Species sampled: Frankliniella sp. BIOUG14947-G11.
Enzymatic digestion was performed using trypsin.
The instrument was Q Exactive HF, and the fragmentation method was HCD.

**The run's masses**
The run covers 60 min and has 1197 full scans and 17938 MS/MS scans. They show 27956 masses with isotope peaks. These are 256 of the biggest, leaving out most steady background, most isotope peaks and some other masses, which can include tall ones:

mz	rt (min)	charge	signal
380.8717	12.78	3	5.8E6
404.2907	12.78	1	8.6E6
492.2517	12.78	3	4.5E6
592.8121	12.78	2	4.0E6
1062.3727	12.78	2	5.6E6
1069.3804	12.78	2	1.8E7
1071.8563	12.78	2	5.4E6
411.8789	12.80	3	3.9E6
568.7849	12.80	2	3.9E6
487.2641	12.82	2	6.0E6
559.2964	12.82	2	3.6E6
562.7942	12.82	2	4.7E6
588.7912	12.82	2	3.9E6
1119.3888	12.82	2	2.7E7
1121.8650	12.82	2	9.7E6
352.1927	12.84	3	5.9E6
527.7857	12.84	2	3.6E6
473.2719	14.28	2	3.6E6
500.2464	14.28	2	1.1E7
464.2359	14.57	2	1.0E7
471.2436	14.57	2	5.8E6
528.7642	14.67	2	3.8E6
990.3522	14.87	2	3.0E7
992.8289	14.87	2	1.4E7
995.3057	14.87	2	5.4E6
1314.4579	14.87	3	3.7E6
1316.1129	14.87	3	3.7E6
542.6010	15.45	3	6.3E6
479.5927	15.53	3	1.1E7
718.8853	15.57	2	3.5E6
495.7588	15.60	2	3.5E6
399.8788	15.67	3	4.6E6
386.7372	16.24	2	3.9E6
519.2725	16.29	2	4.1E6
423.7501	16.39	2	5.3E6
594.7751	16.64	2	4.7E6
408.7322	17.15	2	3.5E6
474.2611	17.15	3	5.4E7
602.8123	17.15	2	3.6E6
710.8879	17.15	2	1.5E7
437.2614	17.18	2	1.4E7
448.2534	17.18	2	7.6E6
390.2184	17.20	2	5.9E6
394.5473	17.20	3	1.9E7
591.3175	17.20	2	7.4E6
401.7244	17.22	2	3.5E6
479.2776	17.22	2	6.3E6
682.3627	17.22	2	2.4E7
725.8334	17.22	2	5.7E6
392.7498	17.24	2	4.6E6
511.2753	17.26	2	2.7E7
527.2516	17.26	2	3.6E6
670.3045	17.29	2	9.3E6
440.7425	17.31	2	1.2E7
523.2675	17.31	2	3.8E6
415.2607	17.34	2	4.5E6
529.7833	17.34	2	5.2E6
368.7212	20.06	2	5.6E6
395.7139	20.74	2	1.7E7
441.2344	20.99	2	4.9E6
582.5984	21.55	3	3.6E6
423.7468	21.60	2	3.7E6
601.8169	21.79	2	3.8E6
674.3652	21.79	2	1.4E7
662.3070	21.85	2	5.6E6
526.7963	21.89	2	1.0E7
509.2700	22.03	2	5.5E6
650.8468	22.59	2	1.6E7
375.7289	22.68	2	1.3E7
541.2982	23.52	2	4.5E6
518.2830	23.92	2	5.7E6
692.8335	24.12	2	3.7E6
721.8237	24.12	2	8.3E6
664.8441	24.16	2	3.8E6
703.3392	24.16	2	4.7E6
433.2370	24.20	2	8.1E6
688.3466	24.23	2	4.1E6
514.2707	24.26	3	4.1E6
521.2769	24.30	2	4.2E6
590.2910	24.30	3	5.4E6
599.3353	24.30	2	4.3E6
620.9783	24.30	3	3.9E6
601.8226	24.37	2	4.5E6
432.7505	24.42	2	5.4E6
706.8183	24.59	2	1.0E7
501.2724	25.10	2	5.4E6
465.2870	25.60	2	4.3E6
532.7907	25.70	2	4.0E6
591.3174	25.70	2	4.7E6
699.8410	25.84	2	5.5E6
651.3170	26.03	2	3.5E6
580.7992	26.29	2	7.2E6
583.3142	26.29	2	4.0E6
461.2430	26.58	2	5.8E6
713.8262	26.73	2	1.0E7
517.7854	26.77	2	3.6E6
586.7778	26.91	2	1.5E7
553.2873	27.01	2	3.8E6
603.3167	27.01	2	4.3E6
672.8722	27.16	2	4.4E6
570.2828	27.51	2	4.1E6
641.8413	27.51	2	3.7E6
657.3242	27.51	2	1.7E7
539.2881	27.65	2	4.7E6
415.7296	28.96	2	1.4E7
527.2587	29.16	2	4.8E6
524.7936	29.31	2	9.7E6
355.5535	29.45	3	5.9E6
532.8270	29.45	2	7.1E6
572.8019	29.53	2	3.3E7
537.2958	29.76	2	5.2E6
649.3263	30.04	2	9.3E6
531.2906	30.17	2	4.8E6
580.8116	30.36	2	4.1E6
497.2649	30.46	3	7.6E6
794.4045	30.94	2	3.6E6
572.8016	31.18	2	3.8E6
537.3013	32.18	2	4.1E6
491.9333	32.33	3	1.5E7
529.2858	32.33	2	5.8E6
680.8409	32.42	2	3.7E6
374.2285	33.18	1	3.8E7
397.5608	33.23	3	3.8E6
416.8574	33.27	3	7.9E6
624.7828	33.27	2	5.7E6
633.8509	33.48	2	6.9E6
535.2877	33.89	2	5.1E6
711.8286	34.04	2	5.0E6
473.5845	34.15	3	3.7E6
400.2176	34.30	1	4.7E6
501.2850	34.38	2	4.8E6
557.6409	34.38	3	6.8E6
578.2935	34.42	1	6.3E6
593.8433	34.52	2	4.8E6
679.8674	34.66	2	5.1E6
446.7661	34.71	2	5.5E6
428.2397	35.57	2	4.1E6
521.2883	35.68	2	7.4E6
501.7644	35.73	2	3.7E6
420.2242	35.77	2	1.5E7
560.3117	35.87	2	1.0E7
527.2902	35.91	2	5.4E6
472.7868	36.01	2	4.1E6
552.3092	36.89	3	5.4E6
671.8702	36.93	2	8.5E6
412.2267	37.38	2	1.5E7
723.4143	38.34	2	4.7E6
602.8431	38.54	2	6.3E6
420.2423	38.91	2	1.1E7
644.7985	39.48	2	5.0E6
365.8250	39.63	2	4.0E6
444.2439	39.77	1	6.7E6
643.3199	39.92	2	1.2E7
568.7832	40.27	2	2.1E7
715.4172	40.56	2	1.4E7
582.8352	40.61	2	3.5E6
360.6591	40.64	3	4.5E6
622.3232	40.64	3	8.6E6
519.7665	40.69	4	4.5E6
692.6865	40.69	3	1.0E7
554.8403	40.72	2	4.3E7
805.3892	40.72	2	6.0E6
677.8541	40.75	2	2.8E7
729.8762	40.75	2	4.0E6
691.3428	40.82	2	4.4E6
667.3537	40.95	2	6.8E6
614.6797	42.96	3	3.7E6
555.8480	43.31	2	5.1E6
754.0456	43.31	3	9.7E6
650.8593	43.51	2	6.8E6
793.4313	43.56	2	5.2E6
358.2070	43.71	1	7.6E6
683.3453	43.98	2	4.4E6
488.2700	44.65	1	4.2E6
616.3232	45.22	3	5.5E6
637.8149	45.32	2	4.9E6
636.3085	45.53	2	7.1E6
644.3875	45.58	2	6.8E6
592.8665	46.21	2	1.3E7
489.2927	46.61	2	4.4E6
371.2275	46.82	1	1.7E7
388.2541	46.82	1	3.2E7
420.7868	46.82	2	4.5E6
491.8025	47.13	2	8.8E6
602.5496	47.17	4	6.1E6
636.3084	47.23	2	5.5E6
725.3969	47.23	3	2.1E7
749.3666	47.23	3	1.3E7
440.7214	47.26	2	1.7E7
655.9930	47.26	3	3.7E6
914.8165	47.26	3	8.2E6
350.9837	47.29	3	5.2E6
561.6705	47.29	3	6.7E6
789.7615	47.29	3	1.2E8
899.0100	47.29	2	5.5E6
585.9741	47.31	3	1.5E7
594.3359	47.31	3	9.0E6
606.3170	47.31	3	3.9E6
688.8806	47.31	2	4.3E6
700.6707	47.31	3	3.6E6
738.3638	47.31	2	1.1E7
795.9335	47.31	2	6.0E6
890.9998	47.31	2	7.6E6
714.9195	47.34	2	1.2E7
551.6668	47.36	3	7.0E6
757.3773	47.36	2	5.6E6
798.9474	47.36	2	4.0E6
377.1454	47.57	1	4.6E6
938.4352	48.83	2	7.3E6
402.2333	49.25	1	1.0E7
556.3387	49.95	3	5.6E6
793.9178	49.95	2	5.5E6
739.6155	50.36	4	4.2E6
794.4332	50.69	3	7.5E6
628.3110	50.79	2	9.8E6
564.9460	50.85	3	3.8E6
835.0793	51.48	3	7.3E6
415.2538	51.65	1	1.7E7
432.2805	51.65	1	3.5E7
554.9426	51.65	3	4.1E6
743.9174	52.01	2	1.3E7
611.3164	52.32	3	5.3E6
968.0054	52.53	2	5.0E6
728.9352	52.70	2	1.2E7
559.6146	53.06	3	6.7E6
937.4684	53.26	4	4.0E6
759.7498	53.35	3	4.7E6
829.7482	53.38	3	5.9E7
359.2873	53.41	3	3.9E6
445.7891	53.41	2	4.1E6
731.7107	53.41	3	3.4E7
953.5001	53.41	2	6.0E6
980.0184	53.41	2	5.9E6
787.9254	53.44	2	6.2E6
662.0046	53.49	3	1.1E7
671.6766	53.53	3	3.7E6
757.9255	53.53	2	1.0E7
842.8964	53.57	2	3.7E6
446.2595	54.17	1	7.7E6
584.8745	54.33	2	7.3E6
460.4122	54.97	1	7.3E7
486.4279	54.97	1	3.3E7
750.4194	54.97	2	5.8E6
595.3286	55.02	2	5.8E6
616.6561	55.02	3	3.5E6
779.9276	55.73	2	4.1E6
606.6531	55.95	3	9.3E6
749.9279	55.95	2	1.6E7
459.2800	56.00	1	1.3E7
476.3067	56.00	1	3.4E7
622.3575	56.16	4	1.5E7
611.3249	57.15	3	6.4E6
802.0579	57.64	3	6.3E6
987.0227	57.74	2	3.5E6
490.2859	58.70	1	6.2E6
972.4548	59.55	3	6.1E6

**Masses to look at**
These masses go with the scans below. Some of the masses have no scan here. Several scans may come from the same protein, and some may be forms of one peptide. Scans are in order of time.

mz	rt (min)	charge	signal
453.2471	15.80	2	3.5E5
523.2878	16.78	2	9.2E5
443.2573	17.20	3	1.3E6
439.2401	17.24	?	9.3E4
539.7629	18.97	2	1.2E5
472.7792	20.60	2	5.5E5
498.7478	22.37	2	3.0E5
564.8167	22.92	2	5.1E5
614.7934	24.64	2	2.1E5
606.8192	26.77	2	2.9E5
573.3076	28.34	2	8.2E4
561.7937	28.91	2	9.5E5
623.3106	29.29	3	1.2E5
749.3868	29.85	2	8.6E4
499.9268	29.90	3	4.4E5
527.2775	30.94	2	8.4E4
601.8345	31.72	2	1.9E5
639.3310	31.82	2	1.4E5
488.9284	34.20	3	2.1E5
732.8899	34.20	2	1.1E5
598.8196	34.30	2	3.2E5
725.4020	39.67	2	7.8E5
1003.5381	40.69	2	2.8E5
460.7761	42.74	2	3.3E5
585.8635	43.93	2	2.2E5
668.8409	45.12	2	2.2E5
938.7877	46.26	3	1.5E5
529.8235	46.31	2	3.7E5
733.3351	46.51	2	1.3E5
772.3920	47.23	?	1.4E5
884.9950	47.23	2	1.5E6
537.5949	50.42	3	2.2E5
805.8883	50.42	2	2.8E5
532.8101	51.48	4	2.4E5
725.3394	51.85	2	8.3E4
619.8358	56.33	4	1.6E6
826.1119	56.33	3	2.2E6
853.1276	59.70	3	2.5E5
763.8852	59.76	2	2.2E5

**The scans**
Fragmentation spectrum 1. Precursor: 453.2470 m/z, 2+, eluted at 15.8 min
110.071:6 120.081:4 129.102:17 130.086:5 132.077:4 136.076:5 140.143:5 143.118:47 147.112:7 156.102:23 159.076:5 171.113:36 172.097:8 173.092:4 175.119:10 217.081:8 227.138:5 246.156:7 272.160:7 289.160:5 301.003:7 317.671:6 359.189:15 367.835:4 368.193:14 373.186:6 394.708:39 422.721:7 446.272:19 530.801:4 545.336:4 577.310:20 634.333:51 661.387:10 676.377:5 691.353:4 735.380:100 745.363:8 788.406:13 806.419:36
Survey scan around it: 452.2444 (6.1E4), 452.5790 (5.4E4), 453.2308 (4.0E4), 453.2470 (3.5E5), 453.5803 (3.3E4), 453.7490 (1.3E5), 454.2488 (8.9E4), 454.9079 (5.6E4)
Matches:
- VATGMK[Lactyl]AR	0.90
Protein: Translation elongation factor 2 (LOC113213389, A0A6J1T4J1, Frankliniella occidentalis)
Assigned peaks:
- y6, 735.380
- y5, 634.333
- a2, 143.118
- y7-H2O^2, 394.708
- b2, 171.113
- y7, 806.419
- y4, 577.310
- y3, 446.272
- y6-H2O^2, 359.189
- y6^2, 368.193
- y7-H2O, 788.406
- y1, 175.119
- y2, 246.156
- b3, 272.160
- y5^2, 317.671
- y4^2, 289.160
- TG internal, 159.076
- AT internal, 173.092

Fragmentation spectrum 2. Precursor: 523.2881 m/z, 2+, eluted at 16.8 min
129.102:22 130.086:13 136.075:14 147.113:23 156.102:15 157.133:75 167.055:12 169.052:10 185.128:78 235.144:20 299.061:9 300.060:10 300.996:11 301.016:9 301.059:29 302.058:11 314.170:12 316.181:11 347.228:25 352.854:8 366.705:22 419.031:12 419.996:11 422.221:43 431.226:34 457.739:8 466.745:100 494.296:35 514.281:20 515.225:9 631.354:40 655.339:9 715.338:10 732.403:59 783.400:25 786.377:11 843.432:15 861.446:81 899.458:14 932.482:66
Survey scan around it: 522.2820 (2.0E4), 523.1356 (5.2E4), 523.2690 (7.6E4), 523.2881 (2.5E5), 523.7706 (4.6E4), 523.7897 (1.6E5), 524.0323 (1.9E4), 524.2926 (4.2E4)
Matches:
- LAETHFK[Lactyl]K	0.90
Protein: Mitochondrial-processing peptidase subunit beta (LOC113203431, A0A9C6U1P3, Frankliniella occidentalis)
Assigned peaks:
- y7^2, 466.745
- y6, 861.446
- b2, 185.128
- a2, 157.133
- y7, 932.482
- y5, 732.403
- y6-H2O^2, 422.221
- y4, 631.354
- y3, 494.296
- y6^2, 431.226
- y2, 347.228
- y1, 147.113
- y1-H2O, 129.102
- y5^2, 366.705
- precursor-H2O^2, 514.281
- y6-H2O, 843.432
- b7, 899.458
- y1-NH3, 130.086
- b3, 314.170
- y4^2, 316.181
- ETHF internal, 515.225
- y7-H2O^2, 457.739

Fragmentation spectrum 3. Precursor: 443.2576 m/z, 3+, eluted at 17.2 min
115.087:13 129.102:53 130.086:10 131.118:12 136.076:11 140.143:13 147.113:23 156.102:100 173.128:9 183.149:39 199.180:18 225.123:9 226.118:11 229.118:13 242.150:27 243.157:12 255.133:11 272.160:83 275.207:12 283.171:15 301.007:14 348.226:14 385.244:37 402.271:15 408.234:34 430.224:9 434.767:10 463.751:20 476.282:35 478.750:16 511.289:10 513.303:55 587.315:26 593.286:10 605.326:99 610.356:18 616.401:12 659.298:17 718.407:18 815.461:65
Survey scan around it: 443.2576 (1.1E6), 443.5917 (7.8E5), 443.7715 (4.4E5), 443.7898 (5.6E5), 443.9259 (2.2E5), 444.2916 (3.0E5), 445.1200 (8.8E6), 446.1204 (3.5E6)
Matches:
- AK[Lactyl]LQPIESNKK	0.50
Protein: LOW QUALITY PROTEIN: vitellogenin (LOC113214498, A0A6J1T7S5, Frankliniella occidentalis), if the peptide is right
Assigned peaks:
- y5, 605.326
- b2, 272.160
- y7, 815.461
- b4, 513.303
- y1-H2O, 129.102
- b3, 385.244
- y4, 476.282
- y7^2, 408.234
- LQ internal, 242.150
- y5-H2O, 587.315
- y1, 147.113
- y8-NH3^2, 463.751
- y6, 718.407
- b5, 610.356
- y2, 275.207
- b2-NH3, 255.133
- QP internal, 226.118
- y1-NH3, 130.086

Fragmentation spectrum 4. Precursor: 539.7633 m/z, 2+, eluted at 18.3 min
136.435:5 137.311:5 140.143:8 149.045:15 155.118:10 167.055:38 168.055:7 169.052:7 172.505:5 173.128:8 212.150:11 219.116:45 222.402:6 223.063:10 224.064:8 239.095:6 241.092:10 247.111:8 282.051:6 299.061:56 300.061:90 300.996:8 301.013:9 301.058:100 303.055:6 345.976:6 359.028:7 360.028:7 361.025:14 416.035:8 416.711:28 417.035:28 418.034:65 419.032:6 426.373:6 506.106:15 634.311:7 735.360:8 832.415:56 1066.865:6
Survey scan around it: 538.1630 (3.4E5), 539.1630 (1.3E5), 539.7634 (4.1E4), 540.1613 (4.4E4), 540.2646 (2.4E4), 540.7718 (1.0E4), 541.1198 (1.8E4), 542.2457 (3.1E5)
Matches:
- M[Oxidation]VPTSDK[Lactyl]GR	0.35
Protein: Translation elongation factor 2 (LOC113213389, A0A6J1T4J1, Frankliniella occidentalis), if the peptide is right
Assigned peaks:
- y7, 832.415
- a2, 219.116
- y7^2, 416.711
- y6, 735.360
- b2, 247.111
- y5, 634.311

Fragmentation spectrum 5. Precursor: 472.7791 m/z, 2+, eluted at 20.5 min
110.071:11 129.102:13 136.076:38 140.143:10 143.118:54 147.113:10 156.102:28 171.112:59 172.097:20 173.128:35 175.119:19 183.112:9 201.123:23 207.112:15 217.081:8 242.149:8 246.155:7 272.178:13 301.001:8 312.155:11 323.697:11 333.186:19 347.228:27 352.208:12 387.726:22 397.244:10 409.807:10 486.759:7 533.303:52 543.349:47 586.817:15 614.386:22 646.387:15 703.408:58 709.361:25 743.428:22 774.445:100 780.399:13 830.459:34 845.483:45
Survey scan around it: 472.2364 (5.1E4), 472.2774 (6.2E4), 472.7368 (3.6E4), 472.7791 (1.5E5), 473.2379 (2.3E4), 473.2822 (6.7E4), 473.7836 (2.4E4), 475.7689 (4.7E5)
Matches:
- VAAGIK[Lactyl]SAR	0.90
Protein: LOW QUALITY PROTEIN: vitellogenin (LOC113214498, A0A6J1T7S5, Frankliniella occidentalis)
Assigned peaks:
- y7, 774.445
- b2, 171.112
- y6, 703.408
- a2, 143.118
- y4, 533.303
- y8, 845.483
- y7^2, 387.726
- y3, 333.186
- y1, 175.119
- y5, 646.387
- y6^2, 352.208
- y5^2, 323.697
- b3, 242.149
- y2, 246.155

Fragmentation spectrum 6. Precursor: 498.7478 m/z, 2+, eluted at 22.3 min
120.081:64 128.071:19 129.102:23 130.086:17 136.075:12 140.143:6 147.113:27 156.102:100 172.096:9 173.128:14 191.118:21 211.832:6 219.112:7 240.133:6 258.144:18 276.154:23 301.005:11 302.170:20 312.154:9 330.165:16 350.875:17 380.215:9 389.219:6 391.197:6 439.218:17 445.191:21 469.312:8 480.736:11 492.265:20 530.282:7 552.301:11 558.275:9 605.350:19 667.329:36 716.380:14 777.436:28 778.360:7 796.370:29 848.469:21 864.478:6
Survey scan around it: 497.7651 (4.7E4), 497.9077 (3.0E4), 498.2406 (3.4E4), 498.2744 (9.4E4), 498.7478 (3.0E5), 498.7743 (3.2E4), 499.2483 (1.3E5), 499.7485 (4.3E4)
Matches:
- K[Lactyl]EDLYEK	0.90
Protein: Translation elongation factor 2 (LOC113213389, A0A6J1T4J1, Frankliniella occidentalis)
Assigned peaks:
- y5, 667.329
- y6, 796.370
- y1, 147.113
- y2, 276.154
- y1-H2O, 129.102
- b3, 445.191
- a2, 302.170
- y2-H2O, 258.144
- y1-NH3, 130.086
- y3, 439.218
- b2, 330.165
- a1, 173.128
- imm Y, 136.075
- y4, 552.301
- b4, 558.275
- b2-H2O, 312.154
- y6-H2O, 778.360
- a4, 530.282

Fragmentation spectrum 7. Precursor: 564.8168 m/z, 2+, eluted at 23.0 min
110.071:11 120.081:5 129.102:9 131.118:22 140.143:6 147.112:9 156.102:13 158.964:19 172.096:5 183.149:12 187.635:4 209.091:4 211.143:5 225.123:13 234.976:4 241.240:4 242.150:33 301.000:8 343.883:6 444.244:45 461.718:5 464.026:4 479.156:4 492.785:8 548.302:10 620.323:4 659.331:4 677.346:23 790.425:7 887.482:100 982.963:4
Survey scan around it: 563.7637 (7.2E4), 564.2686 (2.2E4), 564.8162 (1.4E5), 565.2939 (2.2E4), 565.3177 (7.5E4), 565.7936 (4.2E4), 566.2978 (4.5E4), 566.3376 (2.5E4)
Matches:
- LQPIESNK[Lactyl]K	0.85
Protein: LOW QUALITY PROTEIN: vitellogenin (LOC113214498, A0A6J1T7S5, Frankliniella occidentalis)
Assigned peaks:
- y7, 887.482
- y7^2, 444.244
- b2, 242.150
- y5, 677.346
- b2-NH3, 225.123
- PI-CO internal, 183.149
- y4, 548.302
- y1-H2O, 129.102
- y1, 147.112
- y6, 790.425
- PI internal, 211.143
- y5-H2O, 659.331

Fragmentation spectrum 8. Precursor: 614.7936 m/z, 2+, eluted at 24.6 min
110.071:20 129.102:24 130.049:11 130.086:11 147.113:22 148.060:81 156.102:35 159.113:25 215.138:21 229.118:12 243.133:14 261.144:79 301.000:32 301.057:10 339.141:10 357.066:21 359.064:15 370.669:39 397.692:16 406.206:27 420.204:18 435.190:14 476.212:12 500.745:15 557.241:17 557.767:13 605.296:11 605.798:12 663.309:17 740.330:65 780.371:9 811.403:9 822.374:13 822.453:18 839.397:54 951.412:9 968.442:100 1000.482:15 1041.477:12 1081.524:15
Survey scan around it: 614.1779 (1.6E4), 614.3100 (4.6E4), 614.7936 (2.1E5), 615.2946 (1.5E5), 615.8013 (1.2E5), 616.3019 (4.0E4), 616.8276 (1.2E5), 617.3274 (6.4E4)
Matches:
- NSHSNK[Lactyl]VELE	0.90
Protein: LOW QUALITY PROTEIN: vitellogenin (LOC113214498, A0A6J1T7S5, Frankliniella occidentalis)
Assigned peaks:
- b8, 968.442
- y1, 148.060
- y2, 261.144
- b6, 740.330
- b7, 839.397
- b6^2, 370.669
- imm H, 110.071
- b7^2, 420.204
- b9, 1081.524
- y2-H2O, 243.133
- y9^2, 557.767
- b7-NH3, 822.374
- b8-NH3^2, 476.212
- VE internal, 229.118
- y1-H2O, 130.049
- b3, 339.141
- b8-NH3, 951.412
- a7, 811.403

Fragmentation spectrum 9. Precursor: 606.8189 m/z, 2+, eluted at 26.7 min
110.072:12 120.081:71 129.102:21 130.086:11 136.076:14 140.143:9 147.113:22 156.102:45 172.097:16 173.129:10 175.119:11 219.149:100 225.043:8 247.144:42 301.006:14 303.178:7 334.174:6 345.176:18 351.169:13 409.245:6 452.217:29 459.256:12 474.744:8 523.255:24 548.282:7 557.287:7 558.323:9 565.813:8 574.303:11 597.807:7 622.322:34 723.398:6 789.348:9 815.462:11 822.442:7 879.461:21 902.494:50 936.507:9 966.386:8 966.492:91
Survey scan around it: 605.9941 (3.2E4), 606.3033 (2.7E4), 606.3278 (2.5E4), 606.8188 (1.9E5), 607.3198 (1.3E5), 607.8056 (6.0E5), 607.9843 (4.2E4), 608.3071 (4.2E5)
Matches:
- VFSGK[Lactyl]VATGM[Oxidation]K	0.90
Protein: Translation elongation factor 2 (LOC113213389, A0A6J1T4J1, Frankliniella occidentalis)
Assigned peaks:
- a2, 219.149
- y9, 966.492
- imm F, 120.081
- y9-CH4SO, 902.494
- b2, 247.144
- y6, 622.322
- y4, 452.217
- y5, 523.255
- y1, 147.113
- y8, 879.461
- y1-H2O, 129.102
- SGK[Lactyl] internal, 345.176
- y3, 351.169
- y5-CH4SO, 459.256
- y8-CH4SO, 815.462
- y1-NH3, 130.086
- y6-CH4SO, 558.323
- y9-H2O^2, 474.744
- y10^2, 557.287
- y7, 822.442
- y10-H2O^2, 548.282
- precursor-H2O^2, 597.807
- b3, 334.174

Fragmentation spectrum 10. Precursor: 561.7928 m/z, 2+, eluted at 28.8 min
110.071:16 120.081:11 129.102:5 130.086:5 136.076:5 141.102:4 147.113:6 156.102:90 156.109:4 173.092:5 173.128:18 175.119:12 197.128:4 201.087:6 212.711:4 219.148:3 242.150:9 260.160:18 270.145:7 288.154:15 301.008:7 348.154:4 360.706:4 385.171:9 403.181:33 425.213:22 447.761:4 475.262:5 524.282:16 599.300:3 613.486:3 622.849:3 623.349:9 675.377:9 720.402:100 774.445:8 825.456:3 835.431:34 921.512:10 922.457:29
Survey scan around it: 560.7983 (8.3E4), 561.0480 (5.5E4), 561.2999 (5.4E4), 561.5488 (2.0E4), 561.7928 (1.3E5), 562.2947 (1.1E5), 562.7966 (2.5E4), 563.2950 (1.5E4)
Matches:
- K[Lactyl]SDPVVSYR	0.90
Protein: Translation elongation factor 2 (LOC113213389, A0A6J1T4J1, Frankliniella occidentalis)
Assigned peaks:
- y6, 720.402
- y7, 835.431
- b3, 403.181
- y8, 922.457
- y3, 425.213
- a1, 173.128
- a2, 260.160
- y4, 524.282
- b2, 288.154
- y1, 175.119
- b3-H2O, 385.171
- y5, 623.349
- b2-H2O, 270.145
- imm Y, 136.076
- PV internal, 197.128
- y6^2, 360.706
- b5, 599.300

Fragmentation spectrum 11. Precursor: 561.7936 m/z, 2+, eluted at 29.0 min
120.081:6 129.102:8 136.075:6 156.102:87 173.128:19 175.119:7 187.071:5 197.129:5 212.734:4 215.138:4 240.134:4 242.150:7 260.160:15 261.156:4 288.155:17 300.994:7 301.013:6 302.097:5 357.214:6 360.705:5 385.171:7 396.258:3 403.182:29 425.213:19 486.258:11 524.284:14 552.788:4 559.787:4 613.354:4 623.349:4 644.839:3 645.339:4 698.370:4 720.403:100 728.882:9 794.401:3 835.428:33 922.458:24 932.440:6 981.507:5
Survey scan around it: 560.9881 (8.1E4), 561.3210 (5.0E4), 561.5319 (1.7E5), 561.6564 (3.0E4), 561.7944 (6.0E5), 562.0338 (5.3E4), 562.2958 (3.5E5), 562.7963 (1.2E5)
Same precursor as scan 10 and at about the same time. Recurring here: scan 10's y1, y3, y4, y5, y6, y6^2, y7 and y8.
Matches:
- K[Lactyl]SDPVVSYR	0.90
Protein: Translation elongation factor 2 (LOC113213389, A0A6J1T4J1, Frankliniella occidentalis)
Assigned peaks:
- y6, 720.403
- y7, 835.428
- b3, 403.182
- y8, 922.458
- y3, 425.213
- a1, 173.128
- b2, 288.155
- a2, 260.160
- y4, 524.284
- b3-H2O, 385.171
- y1, 175.119
- imm Y, 136.075
- PV internal, 197.129
- y6^2, 360.705
- precursor-H2O^2, 552.788
- y5, 623.349
- b6, 698.370

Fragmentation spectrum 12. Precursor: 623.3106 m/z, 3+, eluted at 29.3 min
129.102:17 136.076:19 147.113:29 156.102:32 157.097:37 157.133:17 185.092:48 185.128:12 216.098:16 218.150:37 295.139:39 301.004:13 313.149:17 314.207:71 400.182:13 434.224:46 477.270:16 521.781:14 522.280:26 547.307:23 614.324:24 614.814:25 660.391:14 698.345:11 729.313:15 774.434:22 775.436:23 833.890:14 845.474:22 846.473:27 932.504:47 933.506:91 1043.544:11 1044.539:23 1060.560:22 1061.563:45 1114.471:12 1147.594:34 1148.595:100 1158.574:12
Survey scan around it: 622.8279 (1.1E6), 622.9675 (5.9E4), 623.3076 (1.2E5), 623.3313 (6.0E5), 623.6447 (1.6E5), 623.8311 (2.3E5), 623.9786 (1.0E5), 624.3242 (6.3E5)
Matches:
- LAQQLK[Lactyl]DAAQNEDSHK	0.40
Protein: LOW QUALITY PROTEIN: vitellogenin (LOC113214498, A0A6J1T7S5, Frankliniella occidentalis), if the peptide is right
Assigned peaks:
- y1, 147.113
- a2, 157.133
- y1-H2O, 129.102
- y6, 729.313
- y14-NH3^2, 833.890
- y10, 1114.471
- b2, 185.128

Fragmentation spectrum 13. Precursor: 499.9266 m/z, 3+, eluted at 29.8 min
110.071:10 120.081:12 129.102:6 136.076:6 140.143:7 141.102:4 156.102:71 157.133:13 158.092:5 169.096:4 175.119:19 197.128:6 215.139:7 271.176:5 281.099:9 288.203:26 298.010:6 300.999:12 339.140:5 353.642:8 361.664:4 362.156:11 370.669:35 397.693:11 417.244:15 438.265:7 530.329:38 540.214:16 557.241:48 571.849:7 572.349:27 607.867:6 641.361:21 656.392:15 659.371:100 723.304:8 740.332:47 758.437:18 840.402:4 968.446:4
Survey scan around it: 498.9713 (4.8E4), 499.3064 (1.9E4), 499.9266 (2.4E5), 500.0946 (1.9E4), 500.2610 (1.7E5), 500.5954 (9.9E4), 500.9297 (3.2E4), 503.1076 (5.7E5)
Compared with scan 8, this peptide measures about 269.19 Da heavier. Shared peaks include scan 8's b3, b6, b6^2 and b8. Moved by the same mass: scan 8's y1 to 417.244 (y3 here), y2 to 530.329 (y4 here).
Matches:
- NSHSNK[Lactyl]VELELR	0.90
Protein: LOW QUALITY PROTEIN: vitellogenin (LOC113214498, A0A6J1T7S5, Frankliniella occidentalis)
Assigned peaks:
- y5, 659.371
- b6, 740.332
- y4, 530.329
- b6^2, 370.669
- y2, 288.203
- y5-H2O, 641.361
- y1, 175.119
- y6, 758.437
- b5, 540.214
- y3, 417.244
- b6-NH3^2, 362.156
- imm H, 110.071
- b6-NH3, 723.304
- y2-NH3, 271.176
- b3, 339.140
- y1-NH3, 158.092
- b6-H2O^2, 361.664
- b8, 968.446

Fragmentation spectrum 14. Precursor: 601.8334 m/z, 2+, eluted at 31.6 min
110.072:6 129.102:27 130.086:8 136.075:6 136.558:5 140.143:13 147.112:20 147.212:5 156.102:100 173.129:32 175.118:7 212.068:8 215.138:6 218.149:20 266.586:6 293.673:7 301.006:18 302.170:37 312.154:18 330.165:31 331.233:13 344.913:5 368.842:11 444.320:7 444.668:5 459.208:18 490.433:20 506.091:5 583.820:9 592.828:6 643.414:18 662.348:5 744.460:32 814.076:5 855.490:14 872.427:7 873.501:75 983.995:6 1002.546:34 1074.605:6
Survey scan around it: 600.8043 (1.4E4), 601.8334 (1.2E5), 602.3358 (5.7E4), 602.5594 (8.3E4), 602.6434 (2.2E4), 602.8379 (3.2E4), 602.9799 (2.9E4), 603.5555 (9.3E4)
Matches:
- K[Lactyl]EETAQLLAK	0.90
Protein: Translation elongation factor 2 (LOC113213389, A0A6J1T4J1, Frankliniella occidentalis)
Assigned peaks:
- y8, 873.501
- a2, 302.170
- y9, 1002.546
- a1, 173.129
- y7, 744.460
- b2, 330.165
- y1-H2O, 129.102
- y2, 218.149
- y1, 147.112
- b2-H2O, 312.154
- y6, 643.414
- b3, 459.208
- y8-H2O, 855.490
- y3, 331.233
- y1-NH3, 130.086
- b7, 872.427
- y4, 444.320
- precursor-H2O^2, 592.828

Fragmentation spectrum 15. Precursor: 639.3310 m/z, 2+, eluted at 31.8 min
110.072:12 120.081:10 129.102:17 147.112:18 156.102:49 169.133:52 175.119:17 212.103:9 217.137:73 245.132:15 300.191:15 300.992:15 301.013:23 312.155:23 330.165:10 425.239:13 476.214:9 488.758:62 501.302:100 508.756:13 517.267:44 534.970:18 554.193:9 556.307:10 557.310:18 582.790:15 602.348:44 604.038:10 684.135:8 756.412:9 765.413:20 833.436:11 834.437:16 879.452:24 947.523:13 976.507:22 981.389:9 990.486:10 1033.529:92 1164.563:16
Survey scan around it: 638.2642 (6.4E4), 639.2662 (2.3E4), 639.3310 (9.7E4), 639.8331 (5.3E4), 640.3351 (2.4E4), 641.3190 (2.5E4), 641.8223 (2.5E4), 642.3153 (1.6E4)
Matches:
- IMGPNYTPGK[Lactyl]K	0.80
Protein: Translation elongation factor 2 (LOC113213389, A0A6J1T4J1, Frankliniella occidentalis), if the peptide is right
Assigned peaks:
- y4, 501.302
- y9, 1033.529
- a2, 217.137
- y8^2, 488.758
- y9^2, 517.267
- y5, 602.348
- y7, 879.452
- y8, 976.507
- y6, 765.413
- y1, 147.112
- y1-H2O, 129.102
- y10, 1164.563
- y10^2, 582.790
- b2, 245.132
- y9-NH3^2, 508.756
- PN internal, 212.103
- PNYT internal, 476.214

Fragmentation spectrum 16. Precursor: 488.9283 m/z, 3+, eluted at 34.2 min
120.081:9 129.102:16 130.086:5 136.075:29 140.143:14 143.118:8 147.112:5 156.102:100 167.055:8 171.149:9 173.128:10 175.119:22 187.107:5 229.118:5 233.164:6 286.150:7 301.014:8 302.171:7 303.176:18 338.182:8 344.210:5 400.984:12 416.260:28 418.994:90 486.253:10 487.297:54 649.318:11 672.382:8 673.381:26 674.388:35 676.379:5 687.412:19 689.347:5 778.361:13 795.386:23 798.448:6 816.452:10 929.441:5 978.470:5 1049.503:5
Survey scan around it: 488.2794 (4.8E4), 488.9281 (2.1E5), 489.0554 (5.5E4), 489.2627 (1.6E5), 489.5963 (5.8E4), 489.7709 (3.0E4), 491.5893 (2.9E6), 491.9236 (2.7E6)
Matches:
- KEDLYEK[Lactyl]AIQR	0.90
Protein: Translation elongation factor 2 (LOC113213389, A0A6J1T4J1, Frankliniella occidentalis)
Assigned peaks:
- y4, 487.297
- imm Y, 136.075
- y3, 416.260
- y1, 175.119
- y5, 687.412
- y2, 303.176
- b6, 778.361
- b5, 649.318
- y6, 816.452
- b4, 486.253
- y2-NH3, 286.150
- y6-H2O, 798.448
- y5^2, 344.210
- b8, 1049.503
- b7, 978.470

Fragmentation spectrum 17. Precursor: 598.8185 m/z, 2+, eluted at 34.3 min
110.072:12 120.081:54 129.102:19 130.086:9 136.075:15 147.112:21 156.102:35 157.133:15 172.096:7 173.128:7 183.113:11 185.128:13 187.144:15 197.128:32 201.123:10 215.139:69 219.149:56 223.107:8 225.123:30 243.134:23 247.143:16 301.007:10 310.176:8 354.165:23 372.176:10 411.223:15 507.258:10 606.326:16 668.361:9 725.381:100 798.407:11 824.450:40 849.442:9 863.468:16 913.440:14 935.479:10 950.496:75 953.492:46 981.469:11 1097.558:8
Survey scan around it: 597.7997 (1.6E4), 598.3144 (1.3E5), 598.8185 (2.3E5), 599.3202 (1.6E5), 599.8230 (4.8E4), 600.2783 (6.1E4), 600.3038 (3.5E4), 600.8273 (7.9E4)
Relative to scan 9, this peptide measures about 16.00 Da lighter. Shared peaks include that scan's b2 and y1. Shifted by that mass: scan 9's y5 to 507.258, y6 to 606.326, y8 to 863.468, y9 to 950.496.
Matches:
- VFSGK[Lactyl]VATGMK	0.90
Protein: Translation elongation factor 2 (LOC113213389, A0A6J1T4J1, Frankliniella occidentalis)
Assigned peaks:
- y9, 950.496
- a2, 219.149
- imm F, 120.081
- y1, 147.112
- y1-H2O, 129.102
- b2, 247.143
- y8, 863.468
- y6, 606.326
- y5, 507.258
- y1-NH3, 130.086
- y10, 1097.558

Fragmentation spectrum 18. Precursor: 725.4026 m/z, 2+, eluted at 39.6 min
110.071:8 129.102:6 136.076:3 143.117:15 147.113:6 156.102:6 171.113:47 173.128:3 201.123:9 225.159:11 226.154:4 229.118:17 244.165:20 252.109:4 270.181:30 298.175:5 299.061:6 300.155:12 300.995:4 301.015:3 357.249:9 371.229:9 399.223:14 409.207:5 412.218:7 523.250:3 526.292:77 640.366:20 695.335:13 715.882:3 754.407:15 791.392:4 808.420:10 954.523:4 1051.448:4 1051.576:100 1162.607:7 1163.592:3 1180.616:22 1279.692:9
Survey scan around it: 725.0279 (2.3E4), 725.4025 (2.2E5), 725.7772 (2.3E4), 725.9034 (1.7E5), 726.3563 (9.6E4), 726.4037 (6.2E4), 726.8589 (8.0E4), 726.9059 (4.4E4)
Matches:
- VAVEPK[Lactyl]NPADLPK	0.90
Protein: Translation elongation factor 2 (LOC113213389, A0A6J1T4J1, Frankliniella occidentalis)
Assigned peaks:
- y9, 1051.576
- y9^2, 526.292
- b2, 171.113
- b3, 270.181
- y10, 1180.616
- y2, 244.165
- y6, 640.366
- VE internal, 229.118
- a2, 143.117
- y7, 754.407
- b4, 399.223
- PK[Lactyl]NPAD internal, 695.335
- AVE internal, 300.155
- y11, 1279.692
- a4, 371.229
- VE-CO internal, 201.123
- y3, 357.249
- y10-H2O, 1162.607
- PK[Lactyl]N internal, 412.218
- y1-H2O, 129.102
- y1, 147.113
- PK[Lactyl] internal, 298.175
- y8, 954.523
- y2-H2O, 226.154
- y10-NH3, 1163.592

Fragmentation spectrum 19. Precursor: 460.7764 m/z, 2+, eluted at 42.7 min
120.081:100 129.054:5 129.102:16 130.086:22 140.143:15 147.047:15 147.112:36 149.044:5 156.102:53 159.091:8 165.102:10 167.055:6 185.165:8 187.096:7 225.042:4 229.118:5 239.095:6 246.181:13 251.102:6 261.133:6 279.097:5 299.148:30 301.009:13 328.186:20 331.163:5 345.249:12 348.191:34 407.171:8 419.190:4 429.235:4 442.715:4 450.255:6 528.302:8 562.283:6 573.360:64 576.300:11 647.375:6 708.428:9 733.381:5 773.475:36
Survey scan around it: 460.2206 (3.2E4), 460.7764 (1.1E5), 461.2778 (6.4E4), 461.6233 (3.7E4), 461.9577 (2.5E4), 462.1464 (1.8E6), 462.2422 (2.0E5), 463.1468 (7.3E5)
Matches:
- FK[Lactyl]IDVVK	0.90
Protein: Translation elongation factor 2 (LOC113213389, A0A6J1T4J1, Frankliniella occidentalis)
Assigned peaks:
- imm F, 120.081
- y5, 573.360
- y1, 147.112
- y6, 773.475
- b2, 348.191
- y1-NH3, 130.086
- IDV internal, 328.186
- y1-H2O, 129.102
- y2, 246.181
- y3, 345.249
- b4, 576.300
- K[Lactyl]IDV internal, 528.302
- ID internal, 229.118
- b2-NH3, 331.163
- K[Lactyl]ID internal, 429.235

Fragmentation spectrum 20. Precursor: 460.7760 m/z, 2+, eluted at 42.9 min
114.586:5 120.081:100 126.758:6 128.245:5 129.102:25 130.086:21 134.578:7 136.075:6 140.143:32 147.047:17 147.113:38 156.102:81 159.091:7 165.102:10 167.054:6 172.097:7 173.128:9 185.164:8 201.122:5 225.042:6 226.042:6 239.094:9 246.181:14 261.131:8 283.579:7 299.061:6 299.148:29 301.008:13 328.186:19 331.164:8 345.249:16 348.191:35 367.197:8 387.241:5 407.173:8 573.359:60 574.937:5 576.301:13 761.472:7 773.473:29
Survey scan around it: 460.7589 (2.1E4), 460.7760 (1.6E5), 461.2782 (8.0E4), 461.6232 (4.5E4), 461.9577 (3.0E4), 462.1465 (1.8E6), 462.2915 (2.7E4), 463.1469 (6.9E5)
Same precursor as scan 19 and at about the same time. The peaks in common include scan 19's b2, b4, y1, y2, y3, y5 and y6.
Matches:
- FK[Lactyl]IDVVK	0.90
Protein: Translation elongation factor 2 (LOC113213389, A0A6J1T4J1, Frankliniella occidentalis)
Assigned peaks:
- imm F, 120.081
- y5, 573.359
- y1, 147.113
- b2, 348.191
- y6, 773.473
- y1-H2O, 129.102
- y1-NH3, 130.086
- IDV internal, 328.186
- y3, 345.249
- y2, 246.181
- b4, 576.301
- b2-NH3, 331.164
- y6^2, 387.241

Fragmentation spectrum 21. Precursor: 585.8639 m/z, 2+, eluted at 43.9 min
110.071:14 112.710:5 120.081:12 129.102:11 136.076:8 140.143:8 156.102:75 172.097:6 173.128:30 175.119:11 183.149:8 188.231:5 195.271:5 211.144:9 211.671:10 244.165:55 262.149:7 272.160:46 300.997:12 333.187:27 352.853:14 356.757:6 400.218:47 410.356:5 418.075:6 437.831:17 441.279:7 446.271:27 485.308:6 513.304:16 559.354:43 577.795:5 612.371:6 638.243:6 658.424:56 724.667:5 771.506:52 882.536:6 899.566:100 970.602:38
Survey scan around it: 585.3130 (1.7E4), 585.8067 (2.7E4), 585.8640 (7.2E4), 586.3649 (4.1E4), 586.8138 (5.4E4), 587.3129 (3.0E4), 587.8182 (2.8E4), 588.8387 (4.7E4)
Matches:
- K[Lactyl]AQIVLIASR	0.90
Protein: LOW QUALITY PROTEIN: vitellogenin (LOC113214498, A0A6J1T7S5, Frankliniella occidentalis)
Assigned peaks:
- y8, 899.566
- y6, 658.424
- a2, 244.165
- y7, 771.506
- b3, 400.218
- b2, 272.160
- y5, 559.354
- y9, 970.602
- a1, 173.128
- y3, 333.187
- y4, 446.271
- b4, 513.304
- y1, 175.119
- y8-H2O^2, 441.279
- y2, 262.149
- y8-NH3, 882.536
- b5, 612.371
- a4, 485.308

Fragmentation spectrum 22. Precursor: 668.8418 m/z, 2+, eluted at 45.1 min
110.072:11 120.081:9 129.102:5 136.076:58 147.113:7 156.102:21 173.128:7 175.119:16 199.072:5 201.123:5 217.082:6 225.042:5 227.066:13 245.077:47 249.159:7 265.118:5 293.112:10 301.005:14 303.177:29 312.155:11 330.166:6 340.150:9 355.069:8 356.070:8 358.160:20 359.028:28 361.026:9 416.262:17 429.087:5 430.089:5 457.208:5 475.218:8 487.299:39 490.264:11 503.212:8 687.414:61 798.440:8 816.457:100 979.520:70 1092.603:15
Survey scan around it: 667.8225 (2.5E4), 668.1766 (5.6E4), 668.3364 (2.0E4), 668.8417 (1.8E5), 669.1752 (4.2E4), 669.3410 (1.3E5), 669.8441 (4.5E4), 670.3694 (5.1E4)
Against scan 16, this peptide measures about 128.09 Da lighter. Shared peaks include scan 16's y1, y2, y3, y4, y5 and y6. Moved by the same mass: scan 16's b4 to 358.160 (b3 here).
Matches:
- EDLYEK[Lactyl]AIQR	0.90
Protein: Translation elongation factor 2 (LOC113213389, A0A6J1T4J1, Frankliniella occidentalis)
Assigned peaks:
- y6, 816.457
- y7, 979.520
- y5, 687.414
- imm Y, 136.076
- b2, 245.077
- y4, 487.299
- y2, 303.177
- b3, 358.160
- y3, 416.262
- y1, 175.119
- y8, 1092.603
- b2-H2O, 227.066
- y7^2, 490.264
- YE internal, 293.112
- b3-H2O, 340.150
- b4-H2O, 503.212
- y6-H2O, 798.440
- a2, 217.082
- a3, 330.166
- YE-CO internal, 265.118

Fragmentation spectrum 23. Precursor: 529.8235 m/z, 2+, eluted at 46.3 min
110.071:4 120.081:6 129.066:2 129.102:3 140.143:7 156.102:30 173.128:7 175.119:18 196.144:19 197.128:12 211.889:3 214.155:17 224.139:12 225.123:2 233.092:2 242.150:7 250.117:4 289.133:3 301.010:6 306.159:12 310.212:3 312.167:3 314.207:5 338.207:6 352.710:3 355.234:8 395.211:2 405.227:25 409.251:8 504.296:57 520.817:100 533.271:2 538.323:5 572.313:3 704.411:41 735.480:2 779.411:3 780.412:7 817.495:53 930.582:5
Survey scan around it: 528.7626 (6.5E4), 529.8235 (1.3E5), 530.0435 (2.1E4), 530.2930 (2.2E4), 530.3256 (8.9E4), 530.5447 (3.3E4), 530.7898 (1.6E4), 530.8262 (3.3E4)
Matches:
- QLLK[Lactyl]VVMR	0.90
Protein: Translation elongation factor 2 (LOC113213389, A0A6J1T4J1, Frankliniella occidentalis)
Assigned peaks:
- precursor-H2O^2, 520.817
- y4, 504.296
- y6, 817.495
- y5, 704.411
- y3, 405.227
- y1, 175.119
- a2, 214.155
- b2-H2O, 224.139
- y2, 306.159
- b3, 355.234
- y6^2, 409.251
- b2, 242.150
- b3-NH3, 338.207
- b4-NH3, 538.323
- LK[Lactyl] internal, 314.207
- y7, 930.582
- y2-NH3, 289.133
- y5^2, 352.710
- b6-H2O, 735.480
- b2-NH3, 225.123

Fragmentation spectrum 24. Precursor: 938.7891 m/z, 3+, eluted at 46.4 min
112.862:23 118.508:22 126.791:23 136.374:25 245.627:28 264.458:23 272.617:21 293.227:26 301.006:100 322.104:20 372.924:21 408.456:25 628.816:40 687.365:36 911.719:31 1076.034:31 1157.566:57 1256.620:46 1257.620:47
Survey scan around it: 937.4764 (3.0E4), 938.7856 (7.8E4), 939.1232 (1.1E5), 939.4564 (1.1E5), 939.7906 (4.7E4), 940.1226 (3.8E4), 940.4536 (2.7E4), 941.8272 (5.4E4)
Matches:
- VSNAEYAK[Lactyl]VHQQMPAGWGTPIQDSK	0.40
Protein: LOW QUALITY PROTEIN: vitellogenin (LOC113214498, A0A6J1T7S5, Frankliniella occidentalis), if the peptide is right
Assigned peaks:
- y20^2, 1157.566
- y12 13C, 1257.620
- y12, 1256.620
- y12^2, 628.816
- y6, 687.365
- y19^2, 1076.034

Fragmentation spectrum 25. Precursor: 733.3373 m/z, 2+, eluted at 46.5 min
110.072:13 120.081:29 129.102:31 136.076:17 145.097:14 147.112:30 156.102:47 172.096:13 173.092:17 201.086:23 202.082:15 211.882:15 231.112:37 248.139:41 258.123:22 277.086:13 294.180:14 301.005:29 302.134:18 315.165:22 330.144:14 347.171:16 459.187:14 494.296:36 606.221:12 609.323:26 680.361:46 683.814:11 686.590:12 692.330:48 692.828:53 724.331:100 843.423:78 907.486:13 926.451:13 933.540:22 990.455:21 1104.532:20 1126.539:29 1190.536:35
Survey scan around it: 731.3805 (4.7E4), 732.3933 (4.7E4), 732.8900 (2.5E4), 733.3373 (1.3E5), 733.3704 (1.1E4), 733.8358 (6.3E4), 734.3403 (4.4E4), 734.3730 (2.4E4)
Matches:
- QFAEM[Oxidation]YADK[Lactyl]FK	0.90
Protein: Translation elongation factor 2 (LOC113213389, A0A6J1T4J1, Frankliniella occidentalis)
Assigned peaks:
- precursor-H2O^2, 724.331
- y6, 843.423
- y5, 680.361
- a2, 248.139
- y3, 494.296
- y9, 1190.536
- y1-H2O, 129.102
- y1, 147.112
- imm F, 120.081
- y9-CH4SO, 1126.539
- y4, 609.323
- AE internal, 201.086
- b2-H2O, 258.123
- y7, 990.455
- imm Y, 136.076
- AE-CO internal, 173.092
- b3, 347.171
- b3-NH3, 330.144
- b4-NH3, 459.187
- y2, 294.180
- EM[Oxidation] internal, 277.086
- b5-NH3, 606.221

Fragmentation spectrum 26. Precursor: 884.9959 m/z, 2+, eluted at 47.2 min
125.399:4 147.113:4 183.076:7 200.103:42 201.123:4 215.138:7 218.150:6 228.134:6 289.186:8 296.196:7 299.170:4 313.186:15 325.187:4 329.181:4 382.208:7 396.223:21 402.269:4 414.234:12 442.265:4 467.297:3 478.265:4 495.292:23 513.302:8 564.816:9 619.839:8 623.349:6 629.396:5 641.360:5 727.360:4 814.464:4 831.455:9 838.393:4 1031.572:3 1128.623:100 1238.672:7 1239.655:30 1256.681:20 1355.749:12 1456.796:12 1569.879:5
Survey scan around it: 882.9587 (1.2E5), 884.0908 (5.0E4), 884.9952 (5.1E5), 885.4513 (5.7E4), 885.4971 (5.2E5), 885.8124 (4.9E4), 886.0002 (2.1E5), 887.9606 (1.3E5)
Matches:
- AQLTVQPK[Lactyl]SDNLLAAK	0.90
Protein: LOW QUALITY PROTEIN: vitellogenin (LOC113214498, A0A6J1T7S5, Frankliniella occidentalis)
Assigned peaks:
- y10, 1128.623
- b2, 200.103
- y11-NH3, 1239.655
- b5-H2O, 495.292
- b4-H2O, 396.223
- y11, 1256.681
- b3, 313.186
- b4, 414.234
- y12, 1355.749
- y13, 1456.796
- y10^2, 564.816
- y8, 831.455
- b5, 513.302
- y3, 289.186
- y11-H2O^2, 619.839
- b2-NH3, 183.076
- y11-H2O, 1238.672
- LT internal, 215.138
- b6-H2O, 623.349
- VQ internal, 228.134
- y2, 218.150
- b6, 641.360
- y6, 629.396
- y14, 1569.879
- VQP internal, 325.187
- y4, 402.269
- PK[Lactyl]SDNL internal, 727.360
- TVQ internal, 329.181
- QLTV internal, 442.265
- y1, 147.113
- y2-NH3, 201.123
- y9, 1031.572

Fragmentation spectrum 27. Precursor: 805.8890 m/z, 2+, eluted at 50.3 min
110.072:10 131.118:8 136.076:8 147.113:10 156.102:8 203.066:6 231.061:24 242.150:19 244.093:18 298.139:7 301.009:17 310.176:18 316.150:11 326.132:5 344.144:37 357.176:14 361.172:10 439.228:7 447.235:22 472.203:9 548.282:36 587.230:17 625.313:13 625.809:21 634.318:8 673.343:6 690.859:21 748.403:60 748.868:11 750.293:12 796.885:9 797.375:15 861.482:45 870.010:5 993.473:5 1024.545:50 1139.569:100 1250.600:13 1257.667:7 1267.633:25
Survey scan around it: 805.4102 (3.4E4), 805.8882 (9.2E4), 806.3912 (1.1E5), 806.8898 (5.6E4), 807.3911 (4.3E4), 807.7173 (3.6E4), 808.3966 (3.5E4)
Matches:
- DDLQDYIK[Lactyl]THYK	0.90
Protein: Mitochondrial-processing peptidase subunit beta (LOC113203431, A0A9C6U1P3, Frankliniella occidentalis)
Assigned peaks:
- y8, 1139.569
- y5, 748.403
- y7, 1024.545
- y6, 861.482
- b3, 344.144
- y4, 548.282
- y9, 1267.633
- b2, 231.061
- y3, 447.235
- y9-NH3^2, 625.809
- y10^2, 690.859
- LQ internal, 242.150
- y2, 310.176
- QD internal, 244.093
- b5, 587.230
- precursor-NH3^2, 797.375
- DLQ internal, 357.176
- y9-H2O^2, 625.313
- y9-NH3, 1250.600
- b6, 750.293
- a3, 316.150
- imm H, 110.072
- y1, 147.113
- precursor-H2O^2, 796.885
- b4, 472.203
- y9^2, 634.318
- imm Y, 136.076
- K[Lactyl]TH internal, 439.228
- a2, 203.066
- b3-H2O, 326.132

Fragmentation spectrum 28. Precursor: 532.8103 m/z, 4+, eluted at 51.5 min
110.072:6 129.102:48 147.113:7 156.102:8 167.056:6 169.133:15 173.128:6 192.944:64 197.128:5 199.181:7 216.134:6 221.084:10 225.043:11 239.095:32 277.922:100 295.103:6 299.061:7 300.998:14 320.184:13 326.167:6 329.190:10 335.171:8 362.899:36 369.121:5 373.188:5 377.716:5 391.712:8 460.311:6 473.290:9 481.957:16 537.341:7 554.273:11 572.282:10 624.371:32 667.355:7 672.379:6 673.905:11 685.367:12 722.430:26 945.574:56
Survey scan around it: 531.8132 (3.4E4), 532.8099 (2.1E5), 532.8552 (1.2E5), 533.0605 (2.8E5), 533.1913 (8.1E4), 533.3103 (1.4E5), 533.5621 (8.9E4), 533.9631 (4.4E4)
Matches:
- LSFHSLPVSSKPFQIK[Lactyl]LK	0.85
Protein: LOW QUALITY PROTEIN: vitellogenin (LOC113214498, A0A6J1T7S5, Frankliniella occidentalis)
Assigned peaks:
- y7, 945.574
- y1-H2O, 129.102
- y10^2, 624.371
- y12^2, 722.430
- y12^3, 481.957
- b6, 685.367
- y11^2, 673.905
- b5-H2O, 554.273
- b5, 572.282
- y7^2, 473.290
- b7^2, 391.712
- b6-H2O, 667.355
- y1, 147.113
- y8^2, 537.341
- imm H, 110.072
- y17^3, 672.379
- y3, 460.311
- a2, 173.128
- PFQ internal, 373.188

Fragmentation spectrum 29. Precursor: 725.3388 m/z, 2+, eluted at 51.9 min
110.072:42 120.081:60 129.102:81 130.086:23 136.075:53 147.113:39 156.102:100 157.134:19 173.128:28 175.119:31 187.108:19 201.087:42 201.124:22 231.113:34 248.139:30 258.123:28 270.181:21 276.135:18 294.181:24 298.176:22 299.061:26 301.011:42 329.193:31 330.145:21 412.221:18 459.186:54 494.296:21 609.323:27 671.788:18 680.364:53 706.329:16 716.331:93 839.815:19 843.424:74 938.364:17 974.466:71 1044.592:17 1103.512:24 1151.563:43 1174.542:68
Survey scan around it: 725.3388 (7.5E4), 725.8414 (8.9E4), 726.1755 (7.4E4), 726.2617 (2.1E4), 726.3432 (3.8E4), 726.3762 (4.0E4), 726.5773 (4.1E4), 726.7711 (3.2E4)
Against scan 25, this peptide measures about 16.00 Da lighter. Recurring here: that scan's y1, y2, y3, y4, y5 and y6. Shifted by that mass: scan 25's y7 to 974.466, y9 to 1174.542.
Matches:
- QFAEMYADK[Lactyl]FK	0.90
Protein: Translation elongation factor 2 (LOC113213389, A0A6J1T4J1, Frankliniella occidentalis)
Assigned peaks:
- precursor-H2O^2, 716.331
- y1-H2O, 129.102
- y6, 843.424
- y7, 974.466
- y9, 1174.542
- imm F, 120.081
- b4-NH3, 459.186
- y5, 680.364
- imm Y, 136.075
- AE internal, 201.087
- y1, 147.113
- a2, 248.139
- b2-H2O, 258.123
- y4, 609.323
- y8, 1103.512
- y2, 294.181
- y1-NH3, 130.086
- b3-NH3, 330.145
- y3, 494.296
- b2, 276.135
- b8-H2O, 938.364

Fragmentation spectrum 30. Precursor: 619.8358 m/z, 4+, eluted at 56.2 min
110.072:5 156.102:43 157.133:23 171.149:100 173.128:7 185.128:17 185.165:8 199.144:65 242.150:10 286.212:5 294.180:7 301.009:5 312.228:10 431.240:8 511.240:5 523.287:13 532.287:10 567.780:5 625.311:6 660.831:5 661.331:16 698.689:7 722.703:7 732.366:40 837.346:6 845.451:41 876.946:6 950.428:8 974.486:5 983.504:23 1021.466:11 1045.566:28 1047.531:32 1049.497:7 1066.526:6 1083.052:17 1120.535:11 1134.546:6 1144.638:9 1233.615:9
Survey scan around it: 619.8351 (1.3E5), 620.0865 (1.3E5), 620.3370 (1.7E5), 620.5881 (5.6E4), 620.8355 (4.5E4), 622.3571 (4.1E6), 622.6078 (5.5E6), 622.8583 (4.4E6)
Matches:
- VVLAGAGGVDHNELVK[Lactyl]LAETHFK	0.90
Protein: Mitochondrial-processing peptidase subunit beta (LOC113203431, A0A9C6U1P3, Frankliniella occidentalis)
Assigned peaks:
- a2, 171.149
- b2, 199.144
- y7, 845.451
- y6, 732.366
- y19^2, 1047.531
- y8, 1045.566
- LA-CO internal, 157.133
- y17^2, 983.504
- LA internal, 185.128
- y20^2, 1083.052
- y5, 661.331
- y8^2, 523.287
- b3, 312.228
- y4, 532.287
- LAG internal, 242.150
- y9, 1144.638
- y3, 431.240
- y19^3, 698.689
- y2, 294.180
- y14^2, 876.946
- imm H, 110.072

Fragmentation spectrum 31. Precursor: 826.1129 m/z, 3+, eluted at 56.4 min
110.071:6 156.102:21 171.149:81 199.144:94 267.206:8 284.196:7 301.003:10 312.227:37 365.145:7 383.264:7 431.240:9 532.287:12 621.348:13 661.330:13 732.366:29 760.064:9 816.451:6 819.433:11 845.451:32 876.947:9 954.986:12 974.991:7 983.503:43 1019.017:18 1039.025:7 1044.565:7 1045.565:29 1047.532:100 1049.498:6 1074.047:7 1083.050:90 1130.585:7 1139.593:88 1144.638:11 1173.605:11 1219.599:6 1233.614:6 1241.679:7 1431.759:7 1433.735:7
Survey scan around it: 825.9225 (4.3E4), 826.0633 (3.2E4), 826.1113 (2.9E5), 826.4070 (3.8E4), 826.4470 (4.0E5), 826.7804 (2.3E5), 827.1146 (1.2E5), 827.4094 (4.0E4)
The same neutral mass as scan 30, in a different charge state and at about the same time. The peaks in common include scan 30's y6, y7, y8, y9, y14^2, y17^2, y19^2 and y20^2.
Matches:
- VVLAGAGGVDHNELVK[Lactyl]LAETHFK	0.90
Protein: Mitochondrial-processing peptidase subunit beta (LOC113203431, A0A9C6U1P3, Frankliniella occidentalis)
Assigned peaks:
- y19^2, 1047.532
- b2, 199.144
- y20^2, 1083.050
- y21^2, 1139.593
- a2, 171.149
- y17^2, 983.503
- b3, 312.227
- y7, 845.451
- y8, 1045.565
- y6, 732.366
- y18^2, 1019.017
- y5, 661.330
- y16^2, 954.986
- y4, 532.287
- y13^2, 819.433
- y9, 1144.638
- y21^3, 760.064
- y3, 431.240
- y14^2, 876.947
- y21-H2O^2, 1130.585
- VLA internal, 284.196
- b4, 383.264
- y19-NH3^2, 1039.025
- y17-NH3^2, 974.991
- y20-H2O^2, 1074.047
- b15, 1431.759
- b13, 1219.599
- imm H, 110.071

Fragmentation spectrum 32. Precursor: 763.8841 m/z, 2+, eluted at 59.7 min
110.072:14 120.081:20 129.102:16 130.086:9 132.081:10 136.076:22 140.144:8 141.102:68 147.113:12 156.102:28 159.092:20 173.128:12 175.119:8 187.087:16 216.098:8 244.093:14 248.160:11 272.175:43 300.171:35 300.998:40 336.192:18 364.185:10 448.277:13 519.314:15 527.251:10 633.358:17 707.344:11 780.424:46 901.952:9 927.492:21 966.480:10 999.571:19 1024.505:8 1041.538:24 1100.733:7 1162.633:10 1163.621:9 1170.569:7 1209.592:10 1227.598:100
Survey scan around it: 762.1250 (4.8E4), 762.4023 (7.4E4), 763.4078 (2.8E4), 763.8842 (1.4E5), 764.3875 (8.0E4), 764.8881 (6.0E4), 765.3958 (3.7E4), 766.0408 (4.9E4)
Matches:
- LWGENFFNAK[Lactyl]TK	0.90
Protein: Translation elongation factor 2 (LOC113213389, A0A6J1T4J1, Frankliniella occidentalis)
Assigned peaks:
- y10, 1227.598
- y6, 780.424
- a2, 272.175
- b2, 300.171
- y8, 1041.538
- y7, 927.492
- imm F, 120.081
- imm W, 159.092
- y5, 633.358
- y1-H2O, 129.102
- y4, 519.314
- EN internal, 244.093
- y3, 448.277
- y1, 147.113
- y2, 248.160
- y11^2, 707.344
- y10-H2O, 1209.592
- y1-NH3, 130.086
- y8-NH3, 1024.505
- EN-CO internal, 216.098
- y9, 1170.569

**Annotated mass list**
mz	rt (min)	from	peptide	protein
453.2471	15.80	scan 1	VATGMK[Lactyl]AR	Translation elongation factor 2 (A0A6J1T4J1)
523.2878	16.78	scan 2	LAETHFK[Lactyl]K	Mitochondrial-processing peptidase subunit beta (A0A9C6U1P3)
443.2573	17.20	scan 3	AK[Lactyl]LQPIESNKK (uncertain)	LOW QUALITY PROTEIN: vitellogenin (A0A6J1T7S5), if the peptide is right
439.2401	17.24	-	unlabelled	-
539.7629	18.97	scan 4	M[Oxidation]VPTSDK[Lactyl]GR (only a guess)	Translation elongation factor 2 (A0A6J1T4J1), if the peptide is right
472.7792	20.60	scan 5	VAAGIK[Lactyl]SAR	LOW QUALITY PROTEIN: vitellogenin (A0A6J1T7S5)
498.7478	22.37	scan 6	K[Lactyl]EDLYEK	Translation elongation factor 2 (A0A6J1T4J1)
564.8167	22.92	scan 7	LQPIESNK[Lactyl]K	LOW QUALITY PROTEIN: vitellogenin (A0A6J1T7S5)
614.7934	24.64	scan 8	NSHSNK[Lactyl]VELE	LOW QUALITY PROTEIN: vitellogenin (A0A6J1T7S5)
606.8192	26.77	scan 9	VFSGK[Lactyl]VATGM[Oxidation]K	Translation elongation factor 2 (A0A6J1T4J1)
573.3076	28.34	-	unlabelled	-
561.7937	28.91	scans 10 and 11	K[Lactyl]SDPVVSYR	Translation elongation factor 2 (A0A6J1T4J1)
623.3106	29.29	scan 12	LAQQLK[Lactyl]DAAQNEDSHK (only a guess)	LOW QUALITY PROTEIN: vitellogenin (A0A6J1T7S5), if the peptide is right
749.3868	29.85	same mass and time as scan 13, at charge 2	NSHSNK[Lactyl]VELELR	LOW QUALITY PROTEIN: vitellogenin (A0A6J1T7S5)
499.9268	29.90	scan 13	NSHSNK[Lactyl]VELELR	LOW QUALITY PROTEIN: vitellogenin (A0A6J1T7S5)
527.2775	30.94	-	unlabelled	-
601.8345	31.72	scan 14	K[Lactyl]EETAQLLAK	Translation elongation factor 2 (A0A6J1T4J1)
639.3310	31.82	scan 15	IMGPNYTPGK[Lactyl]K (uncertain)	Translation elongation factor 2 (A0A6J1T4J1), if the peptide is right
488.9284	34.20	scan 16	KEDLYEK[Lactyl]AIQR	Translation elongation factor 2 (A0A6J1T4J1)
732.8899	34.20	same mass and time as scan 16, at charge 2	KEDLYEK[Lactyl]AIQR	Translation elongation factor 2 (A0A6J1T4J1)
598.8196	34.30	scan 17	VFSGK[Lactyl]VATGMK	Translation elongation factor 2 (A0A6J1T4J1)
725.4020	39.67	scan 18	VAVEPK[Lactyl]NPADLPK	Translation elongation factor 2 (A0A6J1T4J1)
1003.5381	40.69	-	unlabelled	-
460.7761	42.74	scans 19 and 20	FK[Lactyl]IDVVK	Translation elongation factor 2 (A0A6J1T4J1)
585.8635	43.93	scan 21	K[Lactyl]AQIVLIASR	LOW QUALITY PROTEIN: vitellogenin (A0A6J1T7S5)
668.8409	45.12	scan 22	EDLYEK[Lactyl]AIQR	Translation elongation factor 2 (A0A6J1T4J1)
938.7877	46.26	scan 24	VSNAEYAK[Lactyl]VHQQMPAGWGTPIQDSK (only a guess)	LOW QUALITY PROTEIN: vitellogenin (A0A6J1T7S5), if the peptide is right
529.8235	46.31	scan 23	QLLK[Lactyl]VVMR	Translation elongation factor 2 (A0A6J1T4J1)
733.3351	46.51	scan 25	QFAEM[Oxidation]YADK[Lactyl]FK	Translation elongation factor 2 (A0A6J1T4J1)
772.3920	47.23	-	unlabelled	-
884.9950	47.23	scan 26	AQLTVQPK[Lactyl]SDNLLAAK	LOW QUALITY PROTEIN: vitellogenin (A0A6J1T7S5)
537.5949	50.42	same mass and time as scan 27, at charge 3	DDLQDYIK[Lactyl]THYK	Mitochondrial-processing peptidase subunit beta (A0A9C6U1P3)
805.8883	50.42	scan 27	DDLQDYIK[Lactyl]THYK	Mitochondrial-processing peptidase subunit beta (A0A9C6U1P3)
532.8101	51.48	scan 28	LSFHSLPVSSKPFQIK[Lactyl]LK	LOW QUALITY PROTEIN: vitellogenin (A0A6J1T7S5)
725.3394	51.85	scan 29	QFAEMYADK[Lactyl]FK	Translation elongation factor 2 (A0A6J1T4J1)
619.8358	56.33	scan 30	VVLAGAGGVDHNELVK[Lactyl]LAETHFK	Mitochondrial-processing peptidase subunit beta (A0A9C6U1P3)
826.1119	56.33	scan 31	VVLAGAGGVDHNELVK[Lactyl]LAETHFK	Mitochondrial-processing peptidase subunit beta (A0A9C6U1P3)
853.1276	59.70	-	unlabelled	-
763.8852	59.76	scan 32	LWGENFFNAK[Lactyl]TK	Translation elongation factor 2 (A0A6J1T4J1)

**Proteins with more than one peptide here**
- Scans 1, 6, 9, 10, 11, 14, 16, 17, 18, 19, 20, 22, 23, 25, 29 and 32: 12 peptides of Translation elongation factor 2 (LOC113213389, A0A6J1T4J1, Frankliniella occidentalis). These scans cover residues 230-245, 250-261, 295-304, 320-327, 402-414, 425-435, 493-505 and 558-566 of its 844 residues. Scans 4 and 15 may belong here too.
- Scans 2, 27, 30 and 31: 3 peptides of Mitochondrial-processing peptidase subunit beta (LOC113203431, A0A9C6U1P3, Frankliniella occidentalis). These scans cover residues 211-222 and 226-249 of its 475 residues.
- Scans 5, 7, 8, 13, 21, 26 and 28: 7 peptides of LOW QUALITY PROTEIN: vitellogenin (LOC113214498, A0A6J1T7S5, Frankliniella occidentalis). These scans cover residues 53-68, 94-111, 1203-1220, 1403-1411 and 1600-1611 of its 2017 residues. Scans 3, 12 and 24 may belong here too.